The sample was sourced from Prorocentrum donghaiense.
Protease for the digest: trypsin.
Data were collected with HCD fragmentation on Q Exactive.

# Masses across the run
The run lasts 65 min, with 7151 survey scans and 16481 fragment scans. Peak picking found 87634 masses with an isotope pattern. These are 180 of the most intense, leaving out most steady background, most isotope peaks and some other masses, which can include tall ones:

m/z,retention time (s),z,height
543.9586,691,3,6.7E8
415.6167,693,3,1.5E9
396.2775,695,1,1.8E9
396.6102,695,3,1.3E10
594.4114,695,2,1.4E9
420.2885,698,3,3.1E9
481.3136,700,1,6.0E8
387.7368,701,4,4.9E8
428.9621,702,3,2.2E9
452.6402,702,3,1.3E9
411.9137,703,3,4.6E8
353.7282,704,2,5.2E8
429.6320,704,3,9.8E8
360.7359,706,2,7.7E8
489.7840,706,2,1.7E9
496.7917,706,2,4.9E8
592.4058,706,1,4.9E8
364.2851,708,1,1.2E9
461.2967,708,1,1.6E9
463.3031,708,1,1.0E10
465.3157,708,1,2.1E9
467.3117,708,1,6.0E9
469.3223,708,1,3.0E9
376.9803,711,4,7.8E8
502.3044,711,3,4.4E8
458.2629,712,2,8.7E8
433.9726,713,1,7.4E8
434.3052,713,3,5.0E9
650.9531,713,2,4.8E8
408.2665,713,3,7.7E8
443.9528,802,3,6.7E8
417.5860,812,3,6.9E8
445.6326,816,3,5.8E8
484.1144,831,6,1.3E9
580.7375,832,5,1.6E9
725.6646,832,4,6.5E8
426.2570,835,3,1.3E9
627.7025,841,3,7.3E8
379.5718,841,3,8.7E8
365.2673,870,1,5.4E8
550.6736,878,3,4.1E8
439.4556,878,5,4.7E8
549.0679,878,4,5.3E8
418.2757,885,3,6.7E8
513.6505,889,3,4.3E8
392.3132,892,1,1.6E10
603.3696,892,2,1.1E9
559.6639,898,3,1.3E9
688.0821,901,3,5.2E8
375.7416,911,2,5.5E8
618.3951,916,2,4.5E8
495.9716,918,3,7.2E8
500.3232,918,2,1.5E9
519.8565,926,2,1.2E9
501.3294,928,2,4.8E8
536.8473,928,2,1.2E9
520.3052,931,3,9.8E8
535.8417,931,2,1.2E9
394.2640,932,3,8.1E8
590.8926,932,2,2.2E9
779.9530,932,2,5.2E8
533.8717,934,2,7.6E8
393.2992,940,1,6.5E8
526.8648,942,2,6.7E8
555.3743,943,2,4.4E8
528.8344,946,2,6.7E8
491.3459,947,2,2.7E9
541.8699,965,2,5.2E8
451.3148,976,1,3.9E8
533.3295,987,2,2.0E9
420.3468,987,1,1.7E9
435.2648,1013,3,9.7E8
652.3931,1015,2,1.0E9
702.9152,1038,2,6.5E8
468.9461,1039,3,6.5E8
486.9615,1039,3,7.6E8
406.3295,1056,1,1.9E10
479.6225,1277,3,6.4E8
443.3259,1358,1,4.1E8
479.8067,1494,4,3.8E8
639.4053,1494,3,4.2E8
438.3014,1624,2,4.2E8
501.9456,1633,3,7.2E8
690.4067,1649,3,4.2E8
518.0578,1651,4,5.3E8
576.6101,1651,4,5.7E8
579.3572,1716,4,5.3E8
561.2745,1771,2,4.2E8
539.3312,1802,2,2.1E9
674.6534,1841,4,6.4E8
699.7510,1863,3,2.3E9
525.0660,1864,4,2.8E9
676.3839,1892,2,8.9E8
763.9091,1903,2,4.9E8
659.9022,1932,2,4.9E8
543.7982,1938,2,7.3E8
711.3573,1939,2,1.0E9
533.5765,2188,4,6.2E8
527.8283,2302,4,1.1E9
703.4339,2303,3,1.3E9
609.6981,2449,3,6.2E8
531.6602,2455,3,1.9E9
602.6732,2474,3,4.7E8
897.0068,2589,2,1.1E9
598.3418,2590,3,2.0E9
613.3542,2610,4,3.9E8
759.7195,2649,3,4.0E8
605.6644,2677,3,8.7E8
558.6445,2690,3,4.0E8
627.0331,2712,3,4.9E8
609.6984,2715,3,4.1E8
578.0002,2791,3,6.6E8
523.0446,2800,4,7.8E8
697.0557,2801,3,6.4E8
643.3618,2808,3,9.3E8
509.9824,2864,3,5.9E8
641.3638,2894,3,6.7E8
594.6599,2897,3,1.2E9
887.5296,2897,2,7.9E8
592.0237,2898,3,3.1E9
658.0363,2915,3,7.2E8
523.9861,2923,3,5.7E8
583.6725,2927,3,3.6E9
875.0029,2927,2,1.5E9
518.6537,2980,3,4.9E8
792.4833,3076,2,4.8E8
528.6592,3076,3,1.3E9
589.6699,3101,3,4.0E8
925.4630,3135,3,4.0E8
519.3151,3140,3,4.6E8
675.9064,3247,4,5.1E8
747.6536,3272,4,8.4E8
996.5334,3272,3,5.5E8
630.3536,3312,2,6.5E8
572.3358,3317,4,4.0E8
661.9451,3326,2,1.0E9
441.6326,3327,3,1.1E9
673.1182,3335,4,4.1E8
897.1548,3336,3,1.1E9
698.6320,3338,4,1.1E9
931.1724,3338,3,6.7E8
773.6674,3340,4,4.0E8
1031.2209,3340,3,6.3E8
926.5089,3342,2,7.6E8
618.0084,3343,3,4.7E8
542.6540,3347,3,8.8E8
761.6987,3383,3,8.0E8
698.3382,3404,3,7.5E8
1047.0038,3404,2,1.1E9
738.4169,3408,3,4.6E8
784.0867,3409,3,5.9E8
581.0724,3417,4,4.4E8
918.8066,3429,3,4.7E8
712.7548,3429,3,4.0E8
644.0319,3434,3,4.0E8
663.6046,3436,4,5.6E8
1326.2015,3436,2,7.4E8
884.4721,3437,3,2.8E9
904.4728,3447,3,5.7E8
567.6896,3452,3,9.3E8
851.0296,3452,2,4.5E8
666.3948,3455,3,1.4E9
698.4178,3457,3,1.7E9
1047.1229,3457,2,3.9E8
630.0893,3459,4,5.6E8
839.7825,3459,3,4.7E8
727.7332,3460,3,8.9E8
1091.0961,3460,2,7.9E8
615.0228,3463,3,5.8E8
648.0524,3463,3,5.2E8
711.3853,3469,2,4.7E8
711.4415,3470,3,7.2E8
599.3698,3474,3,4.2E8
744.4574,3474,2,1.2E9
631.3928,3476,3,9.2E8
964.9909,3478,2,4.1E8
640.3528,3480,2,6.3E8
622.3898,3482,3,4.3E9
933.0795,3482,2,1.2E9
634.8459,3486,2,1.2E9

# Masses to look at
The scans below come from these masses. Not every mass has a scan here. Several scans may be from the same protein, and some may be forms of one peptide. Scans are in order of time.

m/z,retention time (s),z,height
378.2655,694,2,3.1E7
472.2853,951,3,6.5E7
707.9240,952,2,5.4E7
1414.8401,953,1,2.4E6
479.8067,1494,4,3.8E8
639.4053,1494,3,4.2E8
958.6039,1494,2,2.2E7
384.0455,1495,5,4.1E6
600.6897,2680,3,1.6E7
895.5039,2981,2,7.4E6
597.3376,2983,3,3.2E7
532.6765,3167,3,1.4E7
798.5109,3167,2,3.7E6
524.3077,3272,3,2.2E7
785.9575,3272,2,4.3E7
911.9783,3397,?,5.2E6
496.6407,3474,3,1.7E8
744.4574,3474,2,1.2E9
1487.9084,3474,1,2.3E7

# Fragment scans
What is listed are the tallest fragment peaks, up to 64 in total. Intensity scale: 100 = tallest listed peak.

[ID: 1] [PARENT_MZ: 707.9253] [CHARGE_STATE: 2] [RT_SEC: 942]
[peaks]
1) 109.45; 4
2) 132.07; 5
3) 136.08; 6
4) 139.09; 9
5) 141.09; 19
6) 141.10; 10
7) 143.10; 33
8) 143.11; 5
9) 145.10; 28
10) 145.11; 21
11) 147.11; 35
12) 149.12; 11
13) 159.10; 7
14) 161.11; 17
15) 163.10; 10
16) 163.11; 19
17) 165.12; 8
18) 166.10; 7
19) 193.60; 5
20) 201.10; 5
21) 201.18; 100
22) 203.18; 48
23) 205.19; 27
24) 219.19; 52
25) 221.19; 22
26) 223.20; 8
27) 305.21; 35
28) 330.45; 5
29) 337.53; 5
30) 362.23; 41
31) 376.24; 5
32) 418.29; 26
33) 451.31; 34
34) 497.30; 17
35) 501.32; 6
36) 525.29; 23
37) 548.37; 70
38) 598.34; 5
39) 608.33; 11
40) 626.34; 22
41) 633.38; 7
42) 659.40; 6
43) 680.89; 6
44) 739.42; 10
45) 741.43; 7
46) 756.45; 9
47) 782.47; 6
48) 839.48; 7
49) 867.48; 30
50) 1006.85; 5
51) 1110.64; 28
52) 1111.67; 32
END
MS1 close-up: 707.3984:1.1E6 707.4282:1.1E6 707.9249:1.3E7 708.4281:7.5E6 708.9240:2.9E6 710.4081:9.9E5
Candidates:
1) (itraq8)-GYTLQPK(itraq8) (secure)
Source protein: ADP,ATP carrier protein (PCOR1329_LOCUS54299, A0ABN9V3F6, Prorocentrum cordatum)
Assignments: 451.31 y1 | 548.37 y2 | 362.23 b1 | 525.29 b2 | 626.34 b3 | 739.42 b4 | 867.48 b5 | 659.40 y3-NH3 | 608.33 b3-H2O | 497.30 a2 | 598.34 a3 | 839.48 a5 | 136.08 imm Y | 305.21 whole tag

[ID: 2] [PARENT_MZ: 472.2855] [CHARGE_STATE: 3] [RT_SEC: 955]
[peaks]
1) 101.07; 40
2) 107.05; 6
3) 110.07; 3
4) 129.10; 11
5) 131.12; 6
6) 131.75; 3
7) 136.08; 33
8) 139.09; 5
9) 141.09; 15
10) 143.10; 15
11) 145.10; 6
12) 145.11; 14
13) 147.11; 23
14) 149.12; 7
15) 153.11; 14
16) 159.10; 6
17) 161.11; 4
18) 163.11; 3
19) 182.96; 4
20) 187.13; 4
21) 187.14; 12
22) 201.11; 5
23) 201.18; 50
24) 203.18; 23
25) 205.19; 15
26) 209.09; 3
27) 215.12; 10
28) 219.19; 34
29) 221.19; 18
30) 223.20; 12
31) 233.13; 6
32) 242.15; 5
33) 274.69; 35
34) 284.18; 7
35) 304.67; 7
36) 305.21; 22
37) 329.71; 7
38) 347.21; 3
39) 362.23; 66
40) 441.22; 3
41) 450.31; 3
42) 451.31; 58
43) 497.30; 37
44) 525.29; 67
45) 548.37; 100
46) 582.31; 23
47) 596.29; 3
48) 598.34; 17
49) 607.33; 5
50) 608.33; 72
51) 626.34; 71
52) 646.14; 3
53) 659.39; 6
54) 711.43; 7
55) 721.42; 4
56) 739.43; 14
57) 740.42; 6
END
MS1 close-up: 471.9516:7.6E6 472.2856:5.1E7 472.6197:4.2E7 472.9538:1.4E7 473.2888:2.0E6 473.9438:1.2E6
Same neutral mass as scan 1, in a different charge state and at about the same time. Shared peaks include scan 1's b1, b2, b3, y1 and y2.
Candidates:
1) (itraq8)-GYTLQPK(itraq8) (secure)
Source protein: ADP,ATP carrier protein (PCOR1329_LOCUS54299, A0ABN9V3F6, Prorocentrum cordatum)
Assignments: 451.31 y1 | 548.37 y2 | 274.69 y2++ | 362.23 b1 | 525.29 b2 | 626.34 b3 | 659.39 y3-NH3 | 608.33 b3-H2O | 721.42 b4-H2O | 497.30 a2 | 598.34 a3 | 242.15 LQ internal | 101.07 imm Q | 136.08 imm Y | 305.21 whole tag

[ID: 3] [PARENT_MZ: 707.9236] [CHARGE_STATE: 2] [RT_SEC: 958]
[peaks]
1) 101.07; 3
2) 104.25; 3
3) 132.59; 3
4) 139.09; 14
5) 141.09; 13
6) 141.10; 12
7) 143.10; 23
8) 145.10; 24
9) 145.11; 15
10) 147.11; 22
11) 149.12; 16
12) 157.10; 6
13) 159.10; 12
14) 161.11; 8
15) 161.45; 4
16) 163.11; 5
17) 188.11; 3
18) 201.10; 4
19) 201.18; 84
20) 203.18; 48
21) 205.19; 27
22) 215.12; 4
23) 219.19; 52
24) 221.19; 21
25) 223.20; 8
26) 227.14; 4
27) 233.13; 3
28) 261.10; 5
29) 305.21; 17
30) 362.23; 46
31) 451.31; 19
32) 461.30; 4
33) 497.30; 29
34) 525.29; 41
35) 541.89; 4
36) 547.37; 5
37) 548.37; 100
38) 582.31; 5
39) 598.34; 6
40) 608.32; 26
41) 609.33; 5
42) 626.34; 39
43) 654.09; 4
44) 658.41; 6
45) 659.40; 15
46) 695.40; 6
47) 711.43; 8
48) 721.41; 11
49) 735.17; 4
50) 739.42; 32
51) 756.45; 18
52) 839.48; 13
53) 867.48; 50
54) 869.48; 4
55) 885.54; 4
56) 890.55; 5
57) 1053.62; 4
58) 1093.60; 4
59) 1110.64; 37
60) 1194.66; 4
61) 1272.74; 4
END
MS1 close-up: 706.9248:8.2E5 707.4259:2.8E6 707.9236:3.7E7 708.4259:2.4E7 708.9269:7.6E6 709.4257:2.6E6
The same neutral mass as scan 2, at another charge and at about the same time. Shared peaks include scan 2's b1, b2, b3, y1 and y2.
Candidates:
1) (itraq8)-GYTLQPK(itraq8) (probable)
Source protein: ADP,ATP carrier protein (PCOR1329_LOCUS54299, A0ABN9V3F6, Prorocentrum cordatum)
Assignments: 451.31 y1 | 548.37 y2 | 890.55 y5 | 1053.62 y6 | 362.23 b1 | 525.29 b2 | 626.34 b3 | 739.42 b4 | 867.48 b5 | 658.41 y3-H2O | 659.40 y3-NH3 | 608.32 b3-H2O | 721.41 b4-H2O | 497.30 a2 | 598.34 a3 | 711.43 a4 | 839.48 a5 | 101.07 imm Q | 305.21 whole tag

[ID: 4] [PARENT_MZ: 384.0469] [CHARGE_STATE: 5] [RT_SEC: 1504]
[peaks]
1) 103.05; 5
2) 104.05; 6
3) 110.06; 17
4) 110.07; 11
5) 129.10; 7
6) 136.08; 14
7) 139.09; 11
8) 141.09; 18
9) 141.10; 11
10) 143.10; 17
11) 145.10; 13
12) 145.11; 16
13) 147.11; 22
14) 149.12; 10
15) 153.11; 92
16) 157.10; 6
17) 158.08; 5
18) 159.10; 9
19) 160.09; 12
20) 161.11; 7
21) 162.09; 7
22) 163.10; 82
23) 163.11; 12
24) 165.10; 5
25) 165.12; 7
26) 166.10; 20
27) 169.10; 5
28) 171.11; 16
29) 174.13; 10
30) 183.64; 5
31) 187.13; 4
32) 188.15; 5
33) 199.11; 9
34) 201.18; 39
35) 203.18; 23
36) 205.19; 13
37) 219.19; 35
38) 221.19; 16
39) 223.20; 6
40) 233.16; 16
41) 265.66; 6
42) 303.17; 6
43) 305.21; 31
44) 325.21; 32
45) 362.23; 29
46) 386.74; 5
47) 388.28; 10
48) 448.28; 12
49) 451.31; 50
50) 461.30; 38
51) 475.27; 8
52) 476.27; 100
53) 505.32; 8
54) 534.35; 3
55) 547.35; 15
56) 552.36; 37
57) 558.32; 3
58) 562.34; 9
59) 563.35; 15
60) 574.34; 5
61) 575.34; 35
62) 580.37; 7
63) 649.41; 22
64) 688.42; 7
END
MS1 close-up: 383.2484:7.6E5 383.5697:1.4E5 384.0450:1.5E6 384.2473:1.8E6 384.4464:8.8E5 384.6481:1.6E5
Candidates:
1) (itraq8)-GNVLFK(itraq8)PTK(itraq8) (secure)
Source protein: Phosphoribosyl-AMP cyclohydrolase (PCOR1329_LOCUS21886, A0ABN9RNZ8, Prorocentrum cordatum)
Assignments: 451.31 y1 | 552.36 y2 | 649.41 y3 | 325.21 y3++ | 362.23 b1 | 476.27 b2 | 575.34 b3 | 688.42 b4 | 534.35 y2-H2O | 558.32 b3-NH3 | 448.28 a2 | 547.35 a3 | 305.21 whole tag

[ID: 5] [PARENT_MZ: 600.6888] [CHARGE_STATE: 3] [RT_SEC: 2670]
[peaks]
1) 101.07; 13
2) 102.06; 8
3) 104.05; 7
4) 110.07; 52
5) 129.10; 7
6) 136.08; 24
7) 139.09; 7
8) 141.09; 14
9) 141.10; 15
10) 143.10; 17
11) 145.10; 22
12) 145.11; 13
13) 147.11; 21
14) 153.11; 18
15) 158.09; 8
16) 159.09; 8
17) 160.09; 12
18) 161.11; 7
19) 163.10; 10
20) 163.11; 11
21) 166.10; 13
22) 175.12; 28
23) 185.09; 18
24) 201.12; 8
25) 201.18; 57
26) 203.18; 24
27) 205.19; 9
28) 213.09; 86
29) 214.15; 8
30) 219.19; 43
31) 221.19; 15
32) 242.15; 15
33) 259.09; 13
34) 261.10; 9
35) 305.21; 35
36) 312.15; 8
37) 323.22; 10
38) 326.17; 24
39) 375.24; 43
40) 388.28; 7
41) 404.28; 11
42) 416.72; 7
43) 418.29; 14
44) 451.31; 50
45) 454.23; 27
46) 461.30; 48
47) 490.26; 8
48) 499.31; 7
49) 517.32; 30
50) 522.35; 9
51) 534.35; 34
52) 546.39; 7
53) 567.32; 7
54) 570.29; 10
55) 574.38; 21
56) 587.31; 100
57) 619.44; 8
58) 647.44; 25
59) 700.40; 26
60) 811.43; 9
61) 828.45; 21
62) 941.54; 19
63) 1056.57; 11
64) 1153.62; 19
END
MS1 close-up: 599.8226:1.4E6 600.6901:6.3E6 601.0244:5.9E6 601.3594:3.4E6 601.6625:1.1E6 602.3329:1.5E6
Candidates:
1) TK(itraq8)LPDLQIPDVTR (secure)
Source protein: Large ribosomal subunit protein uL11 C-terminal domain-containing protein (PCOR1329_LOCUS31391, A0ABN9SPP0, Prorocentrum cordatum)
Assignments: 175.12 y1 | 375.24 y3 | 490.26 y4 | 587.31 y5 | 700.40 y6 | 828.45 y7 | 941.54 y8 | 1056.57 y9 | 1153.62 y10 | 534.35 b2 | 647.44 b3 | 158.09 y1-NH3 | 570.29 y5-NH3 | 811.43 y7-NH3 | 517.32 b2-NH3 | 619.44 a3 | 312.15 PDV internal | 326.17 LPD internal | 454.23 PDLQ internal | 101.07 imm Q

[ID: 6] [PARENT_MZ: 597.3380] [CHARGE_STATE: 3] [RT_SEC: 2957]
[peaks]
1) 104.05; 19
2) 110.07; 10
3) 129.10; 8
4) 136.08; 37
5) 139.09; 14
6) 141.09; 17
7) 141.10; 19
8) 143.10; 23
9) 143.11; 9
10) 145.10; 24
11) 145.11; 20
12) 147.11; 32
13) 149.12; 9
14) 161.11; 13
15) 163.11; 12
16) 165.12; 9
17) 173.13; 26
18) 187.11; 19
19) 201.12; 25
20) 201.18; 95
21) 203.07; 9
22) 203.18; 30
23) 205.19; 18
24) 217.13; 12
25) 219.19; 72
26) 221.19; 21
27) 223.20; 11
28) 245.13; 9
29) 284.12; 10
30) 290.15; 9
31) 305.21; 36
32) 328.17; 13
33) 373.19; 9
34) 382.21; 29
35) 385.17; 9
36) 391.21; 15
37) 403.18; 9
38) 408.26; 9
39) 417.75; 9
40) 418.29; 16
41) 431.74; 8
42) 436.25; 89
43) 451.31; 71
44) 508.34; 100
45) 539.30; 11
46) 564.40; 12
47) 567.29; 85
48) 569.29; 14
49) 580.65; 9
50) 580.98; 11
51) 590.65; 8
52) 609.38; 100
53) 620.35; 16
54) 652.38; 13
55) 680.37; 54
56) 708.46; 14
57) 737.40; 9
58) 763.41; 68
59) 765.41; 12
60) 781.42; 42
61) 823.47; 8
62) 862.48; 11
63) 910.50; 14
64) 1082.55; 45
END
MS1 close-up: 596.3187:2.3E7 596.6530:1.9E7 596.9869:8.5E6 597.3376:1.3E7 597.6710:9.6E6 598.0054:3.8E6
Candidates:
1) (itraq8)-MMLTVSDVTGK(itraq8) (secure)
Source protein: Cation-transporting P-type ATPase C-terminal domain-containing protein (PCOR1329_LOCUS10785, A0ABN9QFA7, Prorocentrum cordatum)
Assignments: 451.31 y1 | 508.34 y2 | 609.38 y3 | 708.46 y4 | 823.47 y5 | 910.50 y6 | 436.25 b1 | 567.29 b2 | 680.37 b3 | 781.42 b4 | 1082.55 b7 | 763.41 b4-H2O | 862.48 b5-H2O | 408.26 a1 | 539.30 a2 | 652.38 a3 | 173.13 TV-CO internal | 187.11 VS internal | 201.12 TV internal | 203.07 SD internal | 245.13 ML internal | 403.18 TVSD internal | 104.05 imm M | 305.21 whole tag

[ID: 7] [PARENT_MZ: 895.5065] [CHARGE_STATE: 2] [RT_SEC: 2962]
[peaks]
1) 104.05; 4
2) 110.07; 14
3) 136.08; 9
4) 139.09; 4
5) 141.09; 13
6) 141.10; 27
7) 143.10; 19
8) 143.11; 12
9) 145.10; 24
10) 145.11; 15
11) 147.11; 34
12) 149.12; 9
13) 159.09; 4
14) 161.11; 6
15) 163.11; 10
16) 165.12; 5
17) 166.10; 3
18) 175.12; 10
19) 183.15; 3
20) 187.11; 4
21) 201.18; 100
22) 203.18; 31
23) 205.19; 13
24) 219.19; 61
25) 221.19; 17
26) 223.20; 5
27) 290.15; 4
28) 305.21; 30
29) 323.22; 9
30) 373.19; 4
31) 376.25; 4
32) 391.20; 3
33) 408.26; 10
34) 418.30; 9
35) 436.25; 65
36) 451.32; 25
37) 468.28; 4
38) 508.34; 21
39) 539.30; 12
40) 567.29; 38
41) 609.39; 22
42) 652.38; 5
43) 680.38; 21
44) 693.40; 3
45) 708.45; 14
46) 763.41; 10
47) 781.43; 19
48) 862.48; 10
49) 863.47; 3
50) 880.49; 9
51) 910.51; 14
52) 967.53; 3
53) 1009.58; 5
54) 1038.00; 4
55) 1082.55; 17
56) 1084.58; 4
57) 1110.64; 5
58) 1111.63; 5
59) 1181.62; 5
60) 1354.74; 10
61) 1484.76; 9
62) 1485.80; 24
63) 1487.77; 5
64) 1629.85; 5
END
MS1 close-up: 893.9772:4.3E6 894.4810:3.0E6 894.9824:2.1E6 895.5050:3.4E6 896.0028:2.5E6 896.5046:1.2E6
The same neutral mass as scan 6, in a different charge state and at about the same time. Recurring here: scan 6's b3, b4, b7, y1, y2, y3, y4 and y6.
Candidates:
1) (itraq8)-MMLTVSDVTGK(itraq8) (secure)
Source protein: Cation-transporting P-type ATPase C-terminal domain-containing protein (PCOR1329_LOCUS10785, A0ABN9QFA7, Prorocentrum cordatum)
Assignments: 451.32 y1 | 508.34 y2 | 609.39 y3 | 708.45 y4 | 910.51 y6 | 1009.58 y7 | 1110.64 y8 | 1354.74 y10 | 436.25 b1 | 567.29 b2 | 680.38 b3 | 781.43 b4 | 880.49 b5 | 967.53 b6 | 1082.55 b7 | 1181.62 b8 | 763.41 b4-H2O | 862.48 b5-H2O | 408.26 a1 | 539.30 a2 | 652.38 a3 | 104.05 imm M | 305.21 whole tag

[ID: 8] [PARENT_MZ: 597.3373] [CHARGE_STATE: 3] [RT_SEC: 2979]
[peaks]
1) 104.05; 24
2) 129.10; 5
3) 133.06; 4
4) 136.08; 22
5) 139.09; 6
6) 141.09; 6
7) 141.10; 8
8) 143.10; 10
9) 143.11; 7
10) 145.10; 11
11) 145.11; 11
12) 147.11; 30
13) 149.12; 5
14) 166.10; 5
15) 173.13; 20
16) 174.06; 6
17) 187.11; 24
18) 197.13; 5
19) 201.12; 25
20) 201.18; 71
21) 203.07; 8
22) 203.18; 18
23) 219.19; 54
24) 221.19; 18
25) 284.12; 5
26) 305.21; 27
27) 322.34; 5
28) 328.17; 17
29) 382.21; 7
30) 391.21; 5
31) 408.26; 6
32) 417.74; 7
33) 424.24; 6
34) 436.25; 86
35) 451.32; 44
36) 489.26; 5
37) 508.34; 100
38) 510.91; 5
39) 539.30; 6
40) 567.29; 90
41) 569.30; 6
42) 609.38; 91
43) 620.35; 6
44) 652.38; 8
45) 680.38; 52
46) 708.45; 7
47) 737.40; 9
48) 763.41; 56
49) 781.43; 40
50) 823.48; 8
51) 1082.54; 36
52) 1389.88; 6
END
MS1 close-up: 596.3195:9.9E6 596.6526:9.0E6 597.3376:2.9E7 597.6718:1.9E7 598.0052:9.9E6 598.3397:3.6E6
The same precursor as scan 6 and at about the same time. The peaks in common include scan 6's b3, b4, b7, y1, y2, y3, y4 and y5.
Candidates:
1) (itraq8)-MMLTVSDVTGK(itraq8) (secure)
Source protein: Cation-transporting P-type ATPase C-terminal domain-containing protein (PCOR1329_LOCUS10785, A0ABN9QFA7, Prorocentrum cordatum)
Assignments: 451.32 y1 | 508.34 y2 | 609.38 y3 | 708.45 y4 | 823.48 y5 | 436.25 b1 | 567.29 b2 | 680.38 b3 | 781.43 b4 | 1082.54 b7 | 763.41 b4-H2O | 408.26 a1 | 539.30 a2 | 652.38 a3 | 173.13 TV-CO internal | 187.11 VS internal | 201.12 TV internal | 203.07 SD internal | 104.05 imm M | 305.21 whole tag

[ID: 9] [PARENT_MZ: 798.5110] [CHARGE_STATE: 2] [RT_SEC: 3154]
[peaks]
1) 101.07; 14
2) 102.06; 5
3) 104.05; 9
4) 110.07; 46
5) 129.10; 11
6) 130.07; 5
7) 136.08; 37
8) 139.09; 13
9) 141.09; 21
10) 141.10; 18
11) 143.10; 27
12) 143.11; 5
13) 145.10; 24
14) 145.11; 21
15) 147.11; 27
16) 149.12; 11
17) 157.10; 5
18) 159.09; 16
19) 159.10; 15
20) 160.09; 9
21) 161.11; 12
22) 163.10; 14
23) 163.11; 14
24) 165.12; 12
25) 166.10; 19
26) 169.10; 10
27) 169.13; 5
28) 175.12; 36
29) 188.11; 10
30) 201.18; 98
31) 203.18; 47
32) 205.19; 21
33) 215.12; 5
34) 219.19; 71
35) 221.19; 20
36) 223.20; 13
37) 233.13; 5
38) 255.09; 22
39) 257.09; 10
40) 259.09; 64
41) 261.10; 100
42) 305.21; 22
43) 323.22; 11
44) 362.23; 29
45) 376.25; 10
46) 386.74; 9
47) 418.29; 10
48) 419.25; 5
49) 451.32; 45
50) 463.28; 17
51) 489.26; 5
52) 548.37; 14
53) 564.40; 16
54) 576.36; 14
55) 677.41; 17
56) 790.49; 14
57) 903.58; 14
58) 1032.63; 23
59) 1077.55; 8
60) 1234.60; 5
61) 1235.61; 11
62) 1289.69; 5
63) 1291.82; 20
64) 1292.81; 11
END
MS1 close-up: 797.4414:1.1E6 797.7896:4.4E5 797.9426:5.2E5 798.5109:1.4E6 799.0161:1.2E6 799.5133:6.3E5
Candidates:
1) (itraq8)-GTITLLELK(itraq8) (secure)
Source protein: EF-hand domain-containing protein (PCOR1329_LOCUS82764, A0ABN9Y5T5, Prorocentrum cordatum)
Assignments: 451.32 y1 | 564.40 y2 | 362.23 b1 | 463.28 b2 | 576.36 b3 | 677.41 b4 | 790.49 b5 | 903.58 b6 | 1032.63 b7 | 548.37 a3 | 102.06 imm E | 305.21 whole tag

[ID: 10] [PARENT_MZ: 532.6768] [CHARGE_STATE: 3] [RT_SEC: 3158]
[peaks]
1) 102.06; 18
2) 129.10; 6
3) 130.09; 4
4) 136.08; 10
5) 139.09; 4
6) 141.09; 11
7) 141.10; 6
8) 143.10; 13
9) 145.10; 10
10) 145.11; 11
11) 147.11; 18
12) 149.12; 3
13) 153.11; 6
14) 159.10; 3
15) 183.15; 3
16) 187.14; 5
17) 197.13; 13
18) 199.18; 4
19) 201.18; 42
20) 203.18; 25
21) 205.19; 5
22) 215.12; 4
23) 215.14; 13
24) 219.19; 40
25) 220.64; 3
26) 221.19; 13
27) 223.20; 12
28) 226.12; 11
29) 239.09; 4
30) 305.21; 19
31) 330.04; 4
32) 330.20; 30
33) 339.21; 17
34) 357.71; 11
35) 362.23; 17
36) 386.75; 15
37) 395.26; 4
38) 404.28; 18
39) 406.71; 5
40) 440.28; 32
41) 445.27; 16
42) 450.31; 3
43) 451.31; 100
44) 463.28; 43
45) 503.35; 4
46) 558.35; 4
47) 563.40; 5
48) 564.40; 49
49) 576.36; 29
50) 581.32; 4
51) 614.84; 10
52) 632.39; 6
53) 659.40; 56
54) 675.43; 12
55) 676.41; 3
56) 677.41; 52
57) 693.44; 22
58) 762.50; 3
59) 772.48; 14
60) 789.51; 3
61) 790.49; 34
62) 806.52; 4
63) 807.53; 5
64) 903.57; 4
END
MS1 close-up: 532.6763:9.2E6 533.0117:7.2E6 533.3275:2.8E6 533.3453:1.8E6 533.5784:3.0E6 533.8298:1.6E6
Same neutral mass as scan 9, at another charge and at about the same time. Recurring here: scan 9's b1, b2, b3, b4, b5, b6, y1 and y2.
Candidates:
1) (itraq8)-GTITLLELK(itraq8) (secure)
Source protein: EF-hand domain-containing protein (PCOR1329_LOCUS82764, A0ABN9Y5T5, Prorocentrum cordatum)
Assignments: 451.31 y1 | 564.40 y2 | 693.44 y3 | 806.52 y4 | 362.23 b1 | 463.28 b2 | 576.36 b3 | 677.41 b4 | 790.49 b5 | 903.57 b6 | 675.43 y3-H2O | 676.41 y3-NH3 | 789.51 y4-NH3 | 395.26 y4-NH3++ | 445.27 b2-H2O | 558.35 b3-H2O | 659.40 b4-H2O | 772.48 b5-H2O | 762.50 a5 | 187.14 TI-CO internal | 197.13 TI-H2O internal | 215.14 TI internal | 102.06 imm E | 305.21 whole tag

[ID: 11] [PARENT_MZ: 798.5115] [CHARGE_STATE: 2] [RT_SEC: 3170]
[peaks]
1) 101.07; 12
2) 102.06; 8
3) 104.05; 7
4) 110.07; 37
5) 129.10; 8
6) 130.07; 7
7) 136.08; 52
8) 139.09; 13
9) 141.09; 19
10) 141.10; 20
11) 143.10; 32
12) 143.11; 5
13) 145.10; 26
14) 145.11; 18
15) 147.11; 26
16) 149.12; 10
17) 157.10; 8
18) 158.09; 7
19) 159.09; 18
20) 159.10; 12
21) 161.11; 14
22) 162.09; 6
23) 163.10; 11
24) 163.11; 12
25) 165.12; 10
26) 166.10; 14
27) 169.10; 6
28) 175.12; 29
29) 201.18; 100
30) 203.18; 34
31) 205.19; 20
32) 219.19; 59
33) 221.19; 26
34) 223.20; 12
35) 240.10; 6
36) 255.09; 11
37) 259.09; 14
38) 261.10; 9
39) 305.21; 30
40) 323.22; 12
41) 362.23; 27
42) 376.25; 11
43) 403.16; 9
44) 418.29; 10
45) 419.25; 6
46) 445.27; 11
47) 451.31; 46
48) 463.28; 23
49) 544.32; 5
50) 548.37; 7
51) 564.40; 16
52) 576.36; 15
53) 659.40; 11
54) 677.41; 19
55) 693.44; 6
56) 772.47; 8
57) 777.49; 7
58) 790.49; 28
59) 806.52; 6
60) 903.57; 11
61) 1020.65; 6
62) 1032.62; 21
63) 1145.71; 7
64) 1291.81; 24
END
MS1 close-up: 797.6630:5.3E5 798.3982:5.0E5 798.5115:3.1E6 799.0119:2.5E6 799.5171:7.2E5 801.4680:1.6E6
Same neutral mass as scan 10, in a different charge state and at about the same time. The peaks in common include scan 10's b3, b4, b5, b6, y1, y2, y3 and y4.
Candidates:
1) (itraq8)-GTITLLELK(itraq8) (secure)
Source protein: EF-hand domain-containing protein (PCOR1329_LOCUS82764, A0ABN9Y5T5, Prorocentrum cordatum)
Assignments: 451.31 y1 | 564.40 y2 | 693.44 y3 | 806.52 y4 | 1020.65 y6 | 362.23 b1 | 463.28 b2 | 576.36 b3 | 677.41 b4 | 790.49 b5 | 903.57 b6 | 1032.62 b7 | 1145.71 b8 | 445.27 b2-H2O | 659.40 b4-H2O | 772.47 b5-H2O | 548.37 a3 | 102.06 imm E | 305.21 whole tag

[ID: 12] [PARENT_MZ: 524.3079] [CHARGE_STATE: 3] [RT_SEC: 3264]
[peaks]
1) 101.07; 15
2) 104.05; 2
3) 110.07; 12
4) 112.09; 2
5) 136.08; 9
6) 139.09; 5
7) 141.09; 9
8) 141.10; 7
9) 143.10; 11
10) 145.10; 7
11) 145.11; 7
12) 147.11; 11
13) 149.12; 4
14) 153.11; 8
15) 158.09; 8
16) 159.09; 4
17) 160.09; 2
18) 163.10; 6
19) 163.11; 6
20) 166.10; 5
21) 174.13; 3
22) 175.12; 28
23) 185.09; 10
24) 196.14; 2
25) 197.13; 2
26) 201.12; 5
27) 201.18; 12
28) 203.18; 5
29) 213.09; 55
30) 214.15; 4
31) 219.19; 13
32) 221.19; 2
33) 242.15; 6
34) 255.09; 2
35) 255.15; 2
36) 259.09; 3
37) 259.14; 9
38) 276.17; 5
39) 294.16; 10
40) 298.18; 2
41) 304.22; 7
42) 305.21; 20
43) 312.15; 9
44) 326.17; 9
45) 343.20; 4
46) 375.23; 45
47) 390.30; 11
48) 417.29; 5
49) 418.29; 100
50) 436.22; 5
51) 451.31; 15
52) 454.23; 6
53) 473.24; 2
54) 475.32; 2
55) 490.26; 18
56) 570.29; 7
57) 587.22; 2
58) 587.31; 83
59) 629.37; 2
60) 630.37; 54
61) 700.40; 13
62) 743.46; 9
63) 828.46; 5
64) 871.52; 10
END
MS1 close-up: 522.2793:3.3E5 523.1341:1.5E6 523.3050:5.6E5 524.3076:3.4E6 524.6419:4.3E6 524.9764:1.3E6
Relative to scan 5, the neutral mass is about 229.14 Da lighter. The peaks in common include that scan's y1, y3, y4, y5, y6 and y7. Shifted by that mass: that scan's b3 to 418.29 (b1 here).
Candidates:
1) (itraq8)-LPDLQIPDVTR (secure)
Source protein: Large ribosomal subunit protein uL11 C-terminal domain-containing protein (PCOR1329_LOCUS31391, A0ABN9SPP0, Prorocentrum cordatum)
Assignments: 175.12 y1 | 276.17 y2 | 375.23 y3 | 490.26 y4 | 587.31 y5 | 294.16 y5++ | 700.40 y6 | 828.46 y7 | 418.29 b1 | 630.37 b3 | 743.46 b4 | 871.52 b5 | 158.09 y1-NH3 | 259.14 y2-NH3 | 473.24 y4-NH3 | 570.29 y5-NH3 | 390.30 a1 | 185.09 PD-CO internal | 201.12 VT internal | 213.09 PD internal | 214.15 LQ-CO internal | 242.15 LQ internal | 312.15 PDV internal | 326.17 PDL internal | 454.23 PDLQ internal | 101.07 imm Q | 112.09 imm R-NH3

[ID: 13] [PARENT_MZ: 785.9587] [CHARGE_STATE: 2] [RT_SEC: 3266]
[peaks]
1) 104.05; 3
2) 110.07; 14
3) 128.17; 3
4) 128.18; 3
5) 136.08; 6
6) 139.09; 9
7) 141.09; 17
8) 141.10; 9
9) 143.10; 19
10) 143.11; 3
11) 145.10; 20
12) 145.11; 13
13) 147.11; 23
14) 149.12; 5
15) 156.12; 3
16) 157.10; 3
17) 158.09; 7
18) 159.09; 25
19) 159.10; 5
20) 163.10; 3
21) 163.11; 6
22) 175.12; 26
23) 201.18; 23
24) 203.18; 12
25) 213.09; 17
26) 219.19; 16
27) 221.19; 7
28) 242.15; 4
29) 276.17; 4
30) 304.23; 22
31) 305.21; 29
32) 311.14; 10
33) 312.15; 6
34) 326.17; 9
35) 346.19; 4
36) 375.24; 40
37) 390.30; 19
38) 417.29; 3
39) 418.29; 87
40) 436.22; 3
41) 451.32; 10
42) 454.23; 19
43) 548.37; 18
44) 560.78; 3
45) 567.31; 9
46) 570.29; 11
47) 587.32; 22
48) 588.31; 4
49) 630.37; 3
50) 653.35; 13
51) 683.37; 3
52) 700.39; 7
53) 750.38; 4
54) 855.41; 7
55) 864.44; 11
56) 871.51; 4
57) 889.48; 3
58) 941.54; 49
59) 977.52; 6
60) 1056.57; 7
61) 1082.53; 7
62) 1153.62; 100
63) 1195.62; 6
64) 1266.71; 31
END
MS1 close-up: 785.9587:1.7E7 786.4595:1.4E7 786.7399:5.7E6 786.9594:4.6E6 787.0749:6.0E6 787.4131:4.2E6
The same neutral mass as scan 12, at another charge and at about the same time. The peaks in common include scan 12's b1, b3, b5, y1, y2, y3, y5 and y6.
Candidates:
1) (itraq8)-LPDLQIPDVTR (secure)
Source protein: Large ribosomal subunit protein uL11 C-terminal domain-containing protein (PCOR1329_LOCUS31391, A0ABN9SPP0, Prorocentrum cordatum)
Assignments: 175.12 y1 | 276.17 y2 | 375.24 y3 | 587.32 y5 | 700.39 y6 | 941.54 y8 | 1056.57 y9 | 1153.62 y10 | 418.29 b1 | 630.37 b3 | 871.51 b5 | 158.09 y1-NH3 | 570.29 y5-NH3 | 683.37 y6-NH3 | 390.30 a1 | 213.09 PD internal | 242.15 LQ internal | 312.15 PDV internal | 326.17 PDL internal | 454.23 PDLQ internal | 567.31 PDLQI internal

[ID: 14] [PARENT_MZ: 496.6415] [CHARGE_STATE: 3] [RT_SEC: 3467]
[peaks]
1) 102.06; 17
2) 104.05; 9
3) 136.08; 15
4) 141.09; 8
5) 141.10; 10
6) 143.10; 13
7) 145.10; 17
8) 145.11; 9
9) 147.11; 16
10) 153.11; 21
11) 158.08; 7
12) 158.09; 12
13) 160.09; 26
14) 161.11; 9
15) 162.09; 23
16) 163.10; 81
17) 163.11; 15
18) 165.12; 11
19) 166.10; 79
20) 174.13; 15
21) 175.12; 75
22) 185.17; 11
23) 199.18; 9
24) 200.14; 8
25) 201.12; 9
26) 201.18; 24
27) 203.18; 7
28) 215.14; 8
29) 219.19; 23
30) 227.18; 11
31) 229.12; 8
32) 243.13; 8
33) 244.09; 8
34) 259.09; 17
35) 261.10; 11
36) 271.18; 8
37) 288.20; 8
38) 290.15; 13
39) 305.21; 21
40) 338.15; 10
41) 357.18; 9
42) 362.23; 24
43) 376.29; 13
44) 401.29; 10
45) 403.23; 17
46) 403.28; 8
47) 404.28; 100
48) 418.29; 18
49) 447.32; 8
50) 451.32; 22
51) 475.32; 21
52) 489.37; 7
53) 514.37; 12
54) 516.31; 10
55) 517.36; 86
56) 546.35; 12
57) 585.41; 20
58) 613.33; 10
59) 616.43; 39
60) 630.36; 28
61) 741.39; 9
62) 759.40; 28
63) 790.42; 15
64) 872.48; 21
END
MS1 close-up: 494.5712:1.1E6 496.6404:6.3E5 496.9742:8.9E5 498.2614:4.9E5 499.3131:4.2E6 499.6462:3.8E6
Candidates:
1) (itraq8)-VLVIENLIDR (secure)
Source protein: Phosphoglycerate kinase (PCOR1329_LOCUS20722, A0ABN9RH77, Prorocentrum cordatum)
Assignments: 175.12 y1 | 290.15 y2 | 403.23 y3 | 516.31 y4 | 630.36 y5 | 759.40 y6 | 872.48 y7 | 404.28 b1 | 517.36 b2 | 616.43 b3 | 158.09 y1-NH3 | 613.33 y5-NH3 | 741.39 y6-H2O | 376.29 a1 | 489.37 a2 | 357.18 IEN internal | 102.06 imm E | 305.21 whole tag

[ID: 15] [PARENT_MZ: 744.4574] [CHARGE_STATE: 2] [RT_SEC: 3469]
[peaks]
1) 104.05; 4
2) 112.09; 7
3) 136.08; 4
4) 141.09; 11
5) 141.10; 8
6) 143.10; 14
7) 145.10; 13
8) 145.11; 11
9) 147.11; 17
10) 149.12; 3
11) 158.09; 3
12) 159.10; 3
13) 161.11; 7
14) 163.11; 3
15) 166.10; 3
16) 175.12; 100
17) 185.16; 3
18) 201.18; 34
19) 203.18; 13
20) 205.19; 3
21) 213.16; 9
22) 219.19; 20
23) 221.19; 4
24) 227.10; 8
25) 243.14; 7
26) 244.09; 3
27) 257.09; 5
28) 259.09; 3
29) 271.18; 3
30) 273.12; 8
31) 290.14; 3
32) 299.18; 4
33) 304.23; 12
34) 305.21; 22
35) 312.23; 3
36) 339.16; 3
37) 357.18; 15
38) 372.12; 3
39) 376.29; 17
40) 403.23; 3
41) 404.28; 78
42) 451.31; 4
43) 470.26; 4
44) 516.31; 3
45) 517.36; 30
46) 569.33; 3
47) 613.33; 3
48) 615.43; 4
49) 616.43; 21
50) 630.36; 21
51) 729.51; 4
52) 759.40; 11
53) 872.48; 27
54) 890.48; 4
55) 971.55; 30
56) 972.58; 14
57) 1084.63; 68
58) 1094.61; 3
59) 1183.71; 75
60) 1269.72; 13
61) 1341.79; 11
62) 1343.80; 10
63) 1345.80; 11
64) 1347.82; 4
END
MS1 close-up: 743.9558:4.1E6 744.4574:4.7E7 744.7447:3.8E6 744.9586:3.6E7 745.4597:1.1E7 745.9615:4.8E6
Same neutral mass as scan 14, in a different charge state and at about the same time. Recurring here: scan 14's b3, y1, y2, y3, y4, y5, y6 and y7.
Candidates:
1) (itraq8)-VLVIENLIDR (secure)
Source protein: Phosphoglycerate kinase (PCOR1329_LOCUS20722, A0ABN9RH77, Prorocentrum cordatum)
Assignments: 175.12 y1 | 290.14 y2 | 403.23 y3 | 516.31 y4 | 630.36 y5 | 759.40 y6 | 872.48 y7 | 971.55 y8 | 1084.63 y9 | 404.28 b1 | 517.36 b2 | 616.43 b3 | 729.51 b4 | 158.09 y1-NH3 | 273.12 y2-NH3 | 613.33 y5-NH3 | 376.29 a1 | 185.16 LV-CO internal | 213.16 LV internal | 243.14 IE internal | 244.09 EN internal | 339.16 IEN-H2O internal | 357.18 IEN internal | 470.26 IENL internal | 112.09 imm R-NH3 | 305.21 whole tag

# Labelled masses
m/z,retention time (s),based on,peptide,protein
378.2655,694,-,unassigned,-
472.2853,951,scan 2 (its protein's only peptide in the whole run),(itraq8)-GYTLQPK(itraq8),"ADP,ATP carrier protein (A0ABN9V3F6) (rests on one peptide)"
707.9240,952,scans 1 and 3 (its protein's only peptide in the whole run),(itraq8)-GYTLQPK(itraq8),"ADP,ATP carrier protein (A0ABN9V3F6) (rests on one peptide)"
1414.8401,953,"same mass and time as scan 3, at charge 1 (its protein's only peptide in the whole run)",(itraq8)-GYTLQPK(itraq8),"ADP,ATP carrier protein (A0ABN9V3F6) (rests on one peptide)"
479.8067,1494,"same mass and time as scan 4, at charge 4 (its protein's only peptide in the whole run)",(itraq8)-GNVLFK(itraq8)PTK(itraq8),Phosphoribosyl-AMP cyclohydrolase (A0ABN9RNZ8) (rests on one peptide)
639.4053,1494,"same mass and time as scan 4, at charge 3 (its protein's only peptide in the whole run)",(itraq8)-GNVLFK(itraq8)PTK(itraq8),Phosphoribosyl-AMP cyclohydrolase (A0ABN9RNZ8) (rests on one peptide)
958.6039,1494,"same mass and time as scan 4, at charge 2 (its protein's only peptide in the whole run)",(itraq8)-GNVLFK(itraq8)PTK(itraq8),Phosphoribosyl-AMP cyclohydrolase (A0ABN9RNZ8) (rests on one peptide)
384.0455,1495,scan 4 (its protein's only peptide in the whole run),(itraq8)-GNVLFK(itraq8)PTK(itraq8),Phosphoribosyl-AMP cyclohydrolase (A0ABN9RNZ8) (rests on one peptide)
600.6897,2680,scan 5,TK(itraq8)LPDLQIPDVTR,Large ribosomal subunit protein uL11 C-terminal domain-containing protein (A0ABN9SPP0)
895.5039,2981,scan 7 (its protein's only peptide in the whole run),(itraq8)-MMLTVSDVTGK(itraq8),Cation-transporting P-type ATPase C-terminal domain-containing protein (A0ABN9QFA7) (rests on one peptide)
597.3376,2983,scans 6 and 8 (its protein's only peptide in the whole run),(itraq8)-MMLTVSDVTGK(itraq8),Cation-transporting P-type ATPase C-terminal domain-containing protein (A0ABN9QFA7) (rests on one peptide)
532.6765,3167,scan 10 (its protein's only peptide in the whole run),(itraq8)-GTITLLELK(itraq8),EF-hand domain-containing protein (A0ABN9Y5T5) (rests on one peptide)
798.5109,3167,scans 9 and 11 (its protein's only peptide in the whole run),(itraq8)-GTITLLELK(itraq8),EF-hand domain-containing protein (A0ABN9Y5T5) (rests on one peptide)
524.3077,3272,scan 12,(itraq8)-LPDLQIPDVTR,Large ribosomal subunit protein uL11 C-terminal domain-containing protein (A0ABN9SPP0)
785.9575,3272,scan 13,(itraq8)-LPDLQIPDVTR,Large ribosomal subunit protein uL11 C-terminal domain-containing protein (A0ABN9SPP0)
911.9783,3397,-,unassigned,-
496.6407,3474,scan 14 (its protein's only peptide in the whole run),(itraq8)-VLVIENLIDR,Phosphoglycerate kinase (A0ABN9RH77) (rests on one peptide)
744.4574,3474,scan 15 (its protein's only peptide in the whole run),(itraq8)-VLVIENLIDR,Phosphoglycerate kinase (A0ABN9RH77) (rests on one peptide)
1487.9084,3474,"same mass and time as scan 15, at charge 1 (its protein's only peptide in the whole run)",(itraq8)-VLVIENLIDR,Phosphoglycerate kinase (A0ABN9RH77) (rests on one peptide)

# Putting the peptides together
- Scans 5, 12 and 13: 2 peptides of Large ribosomal subunit protein uL11 C-terminal domain-containing protein (PCOR1329_LOCUS31391, A0ABN9SPP0, Prorocentrum cordatum). These scans cover residues 71-83 of its 135 residues.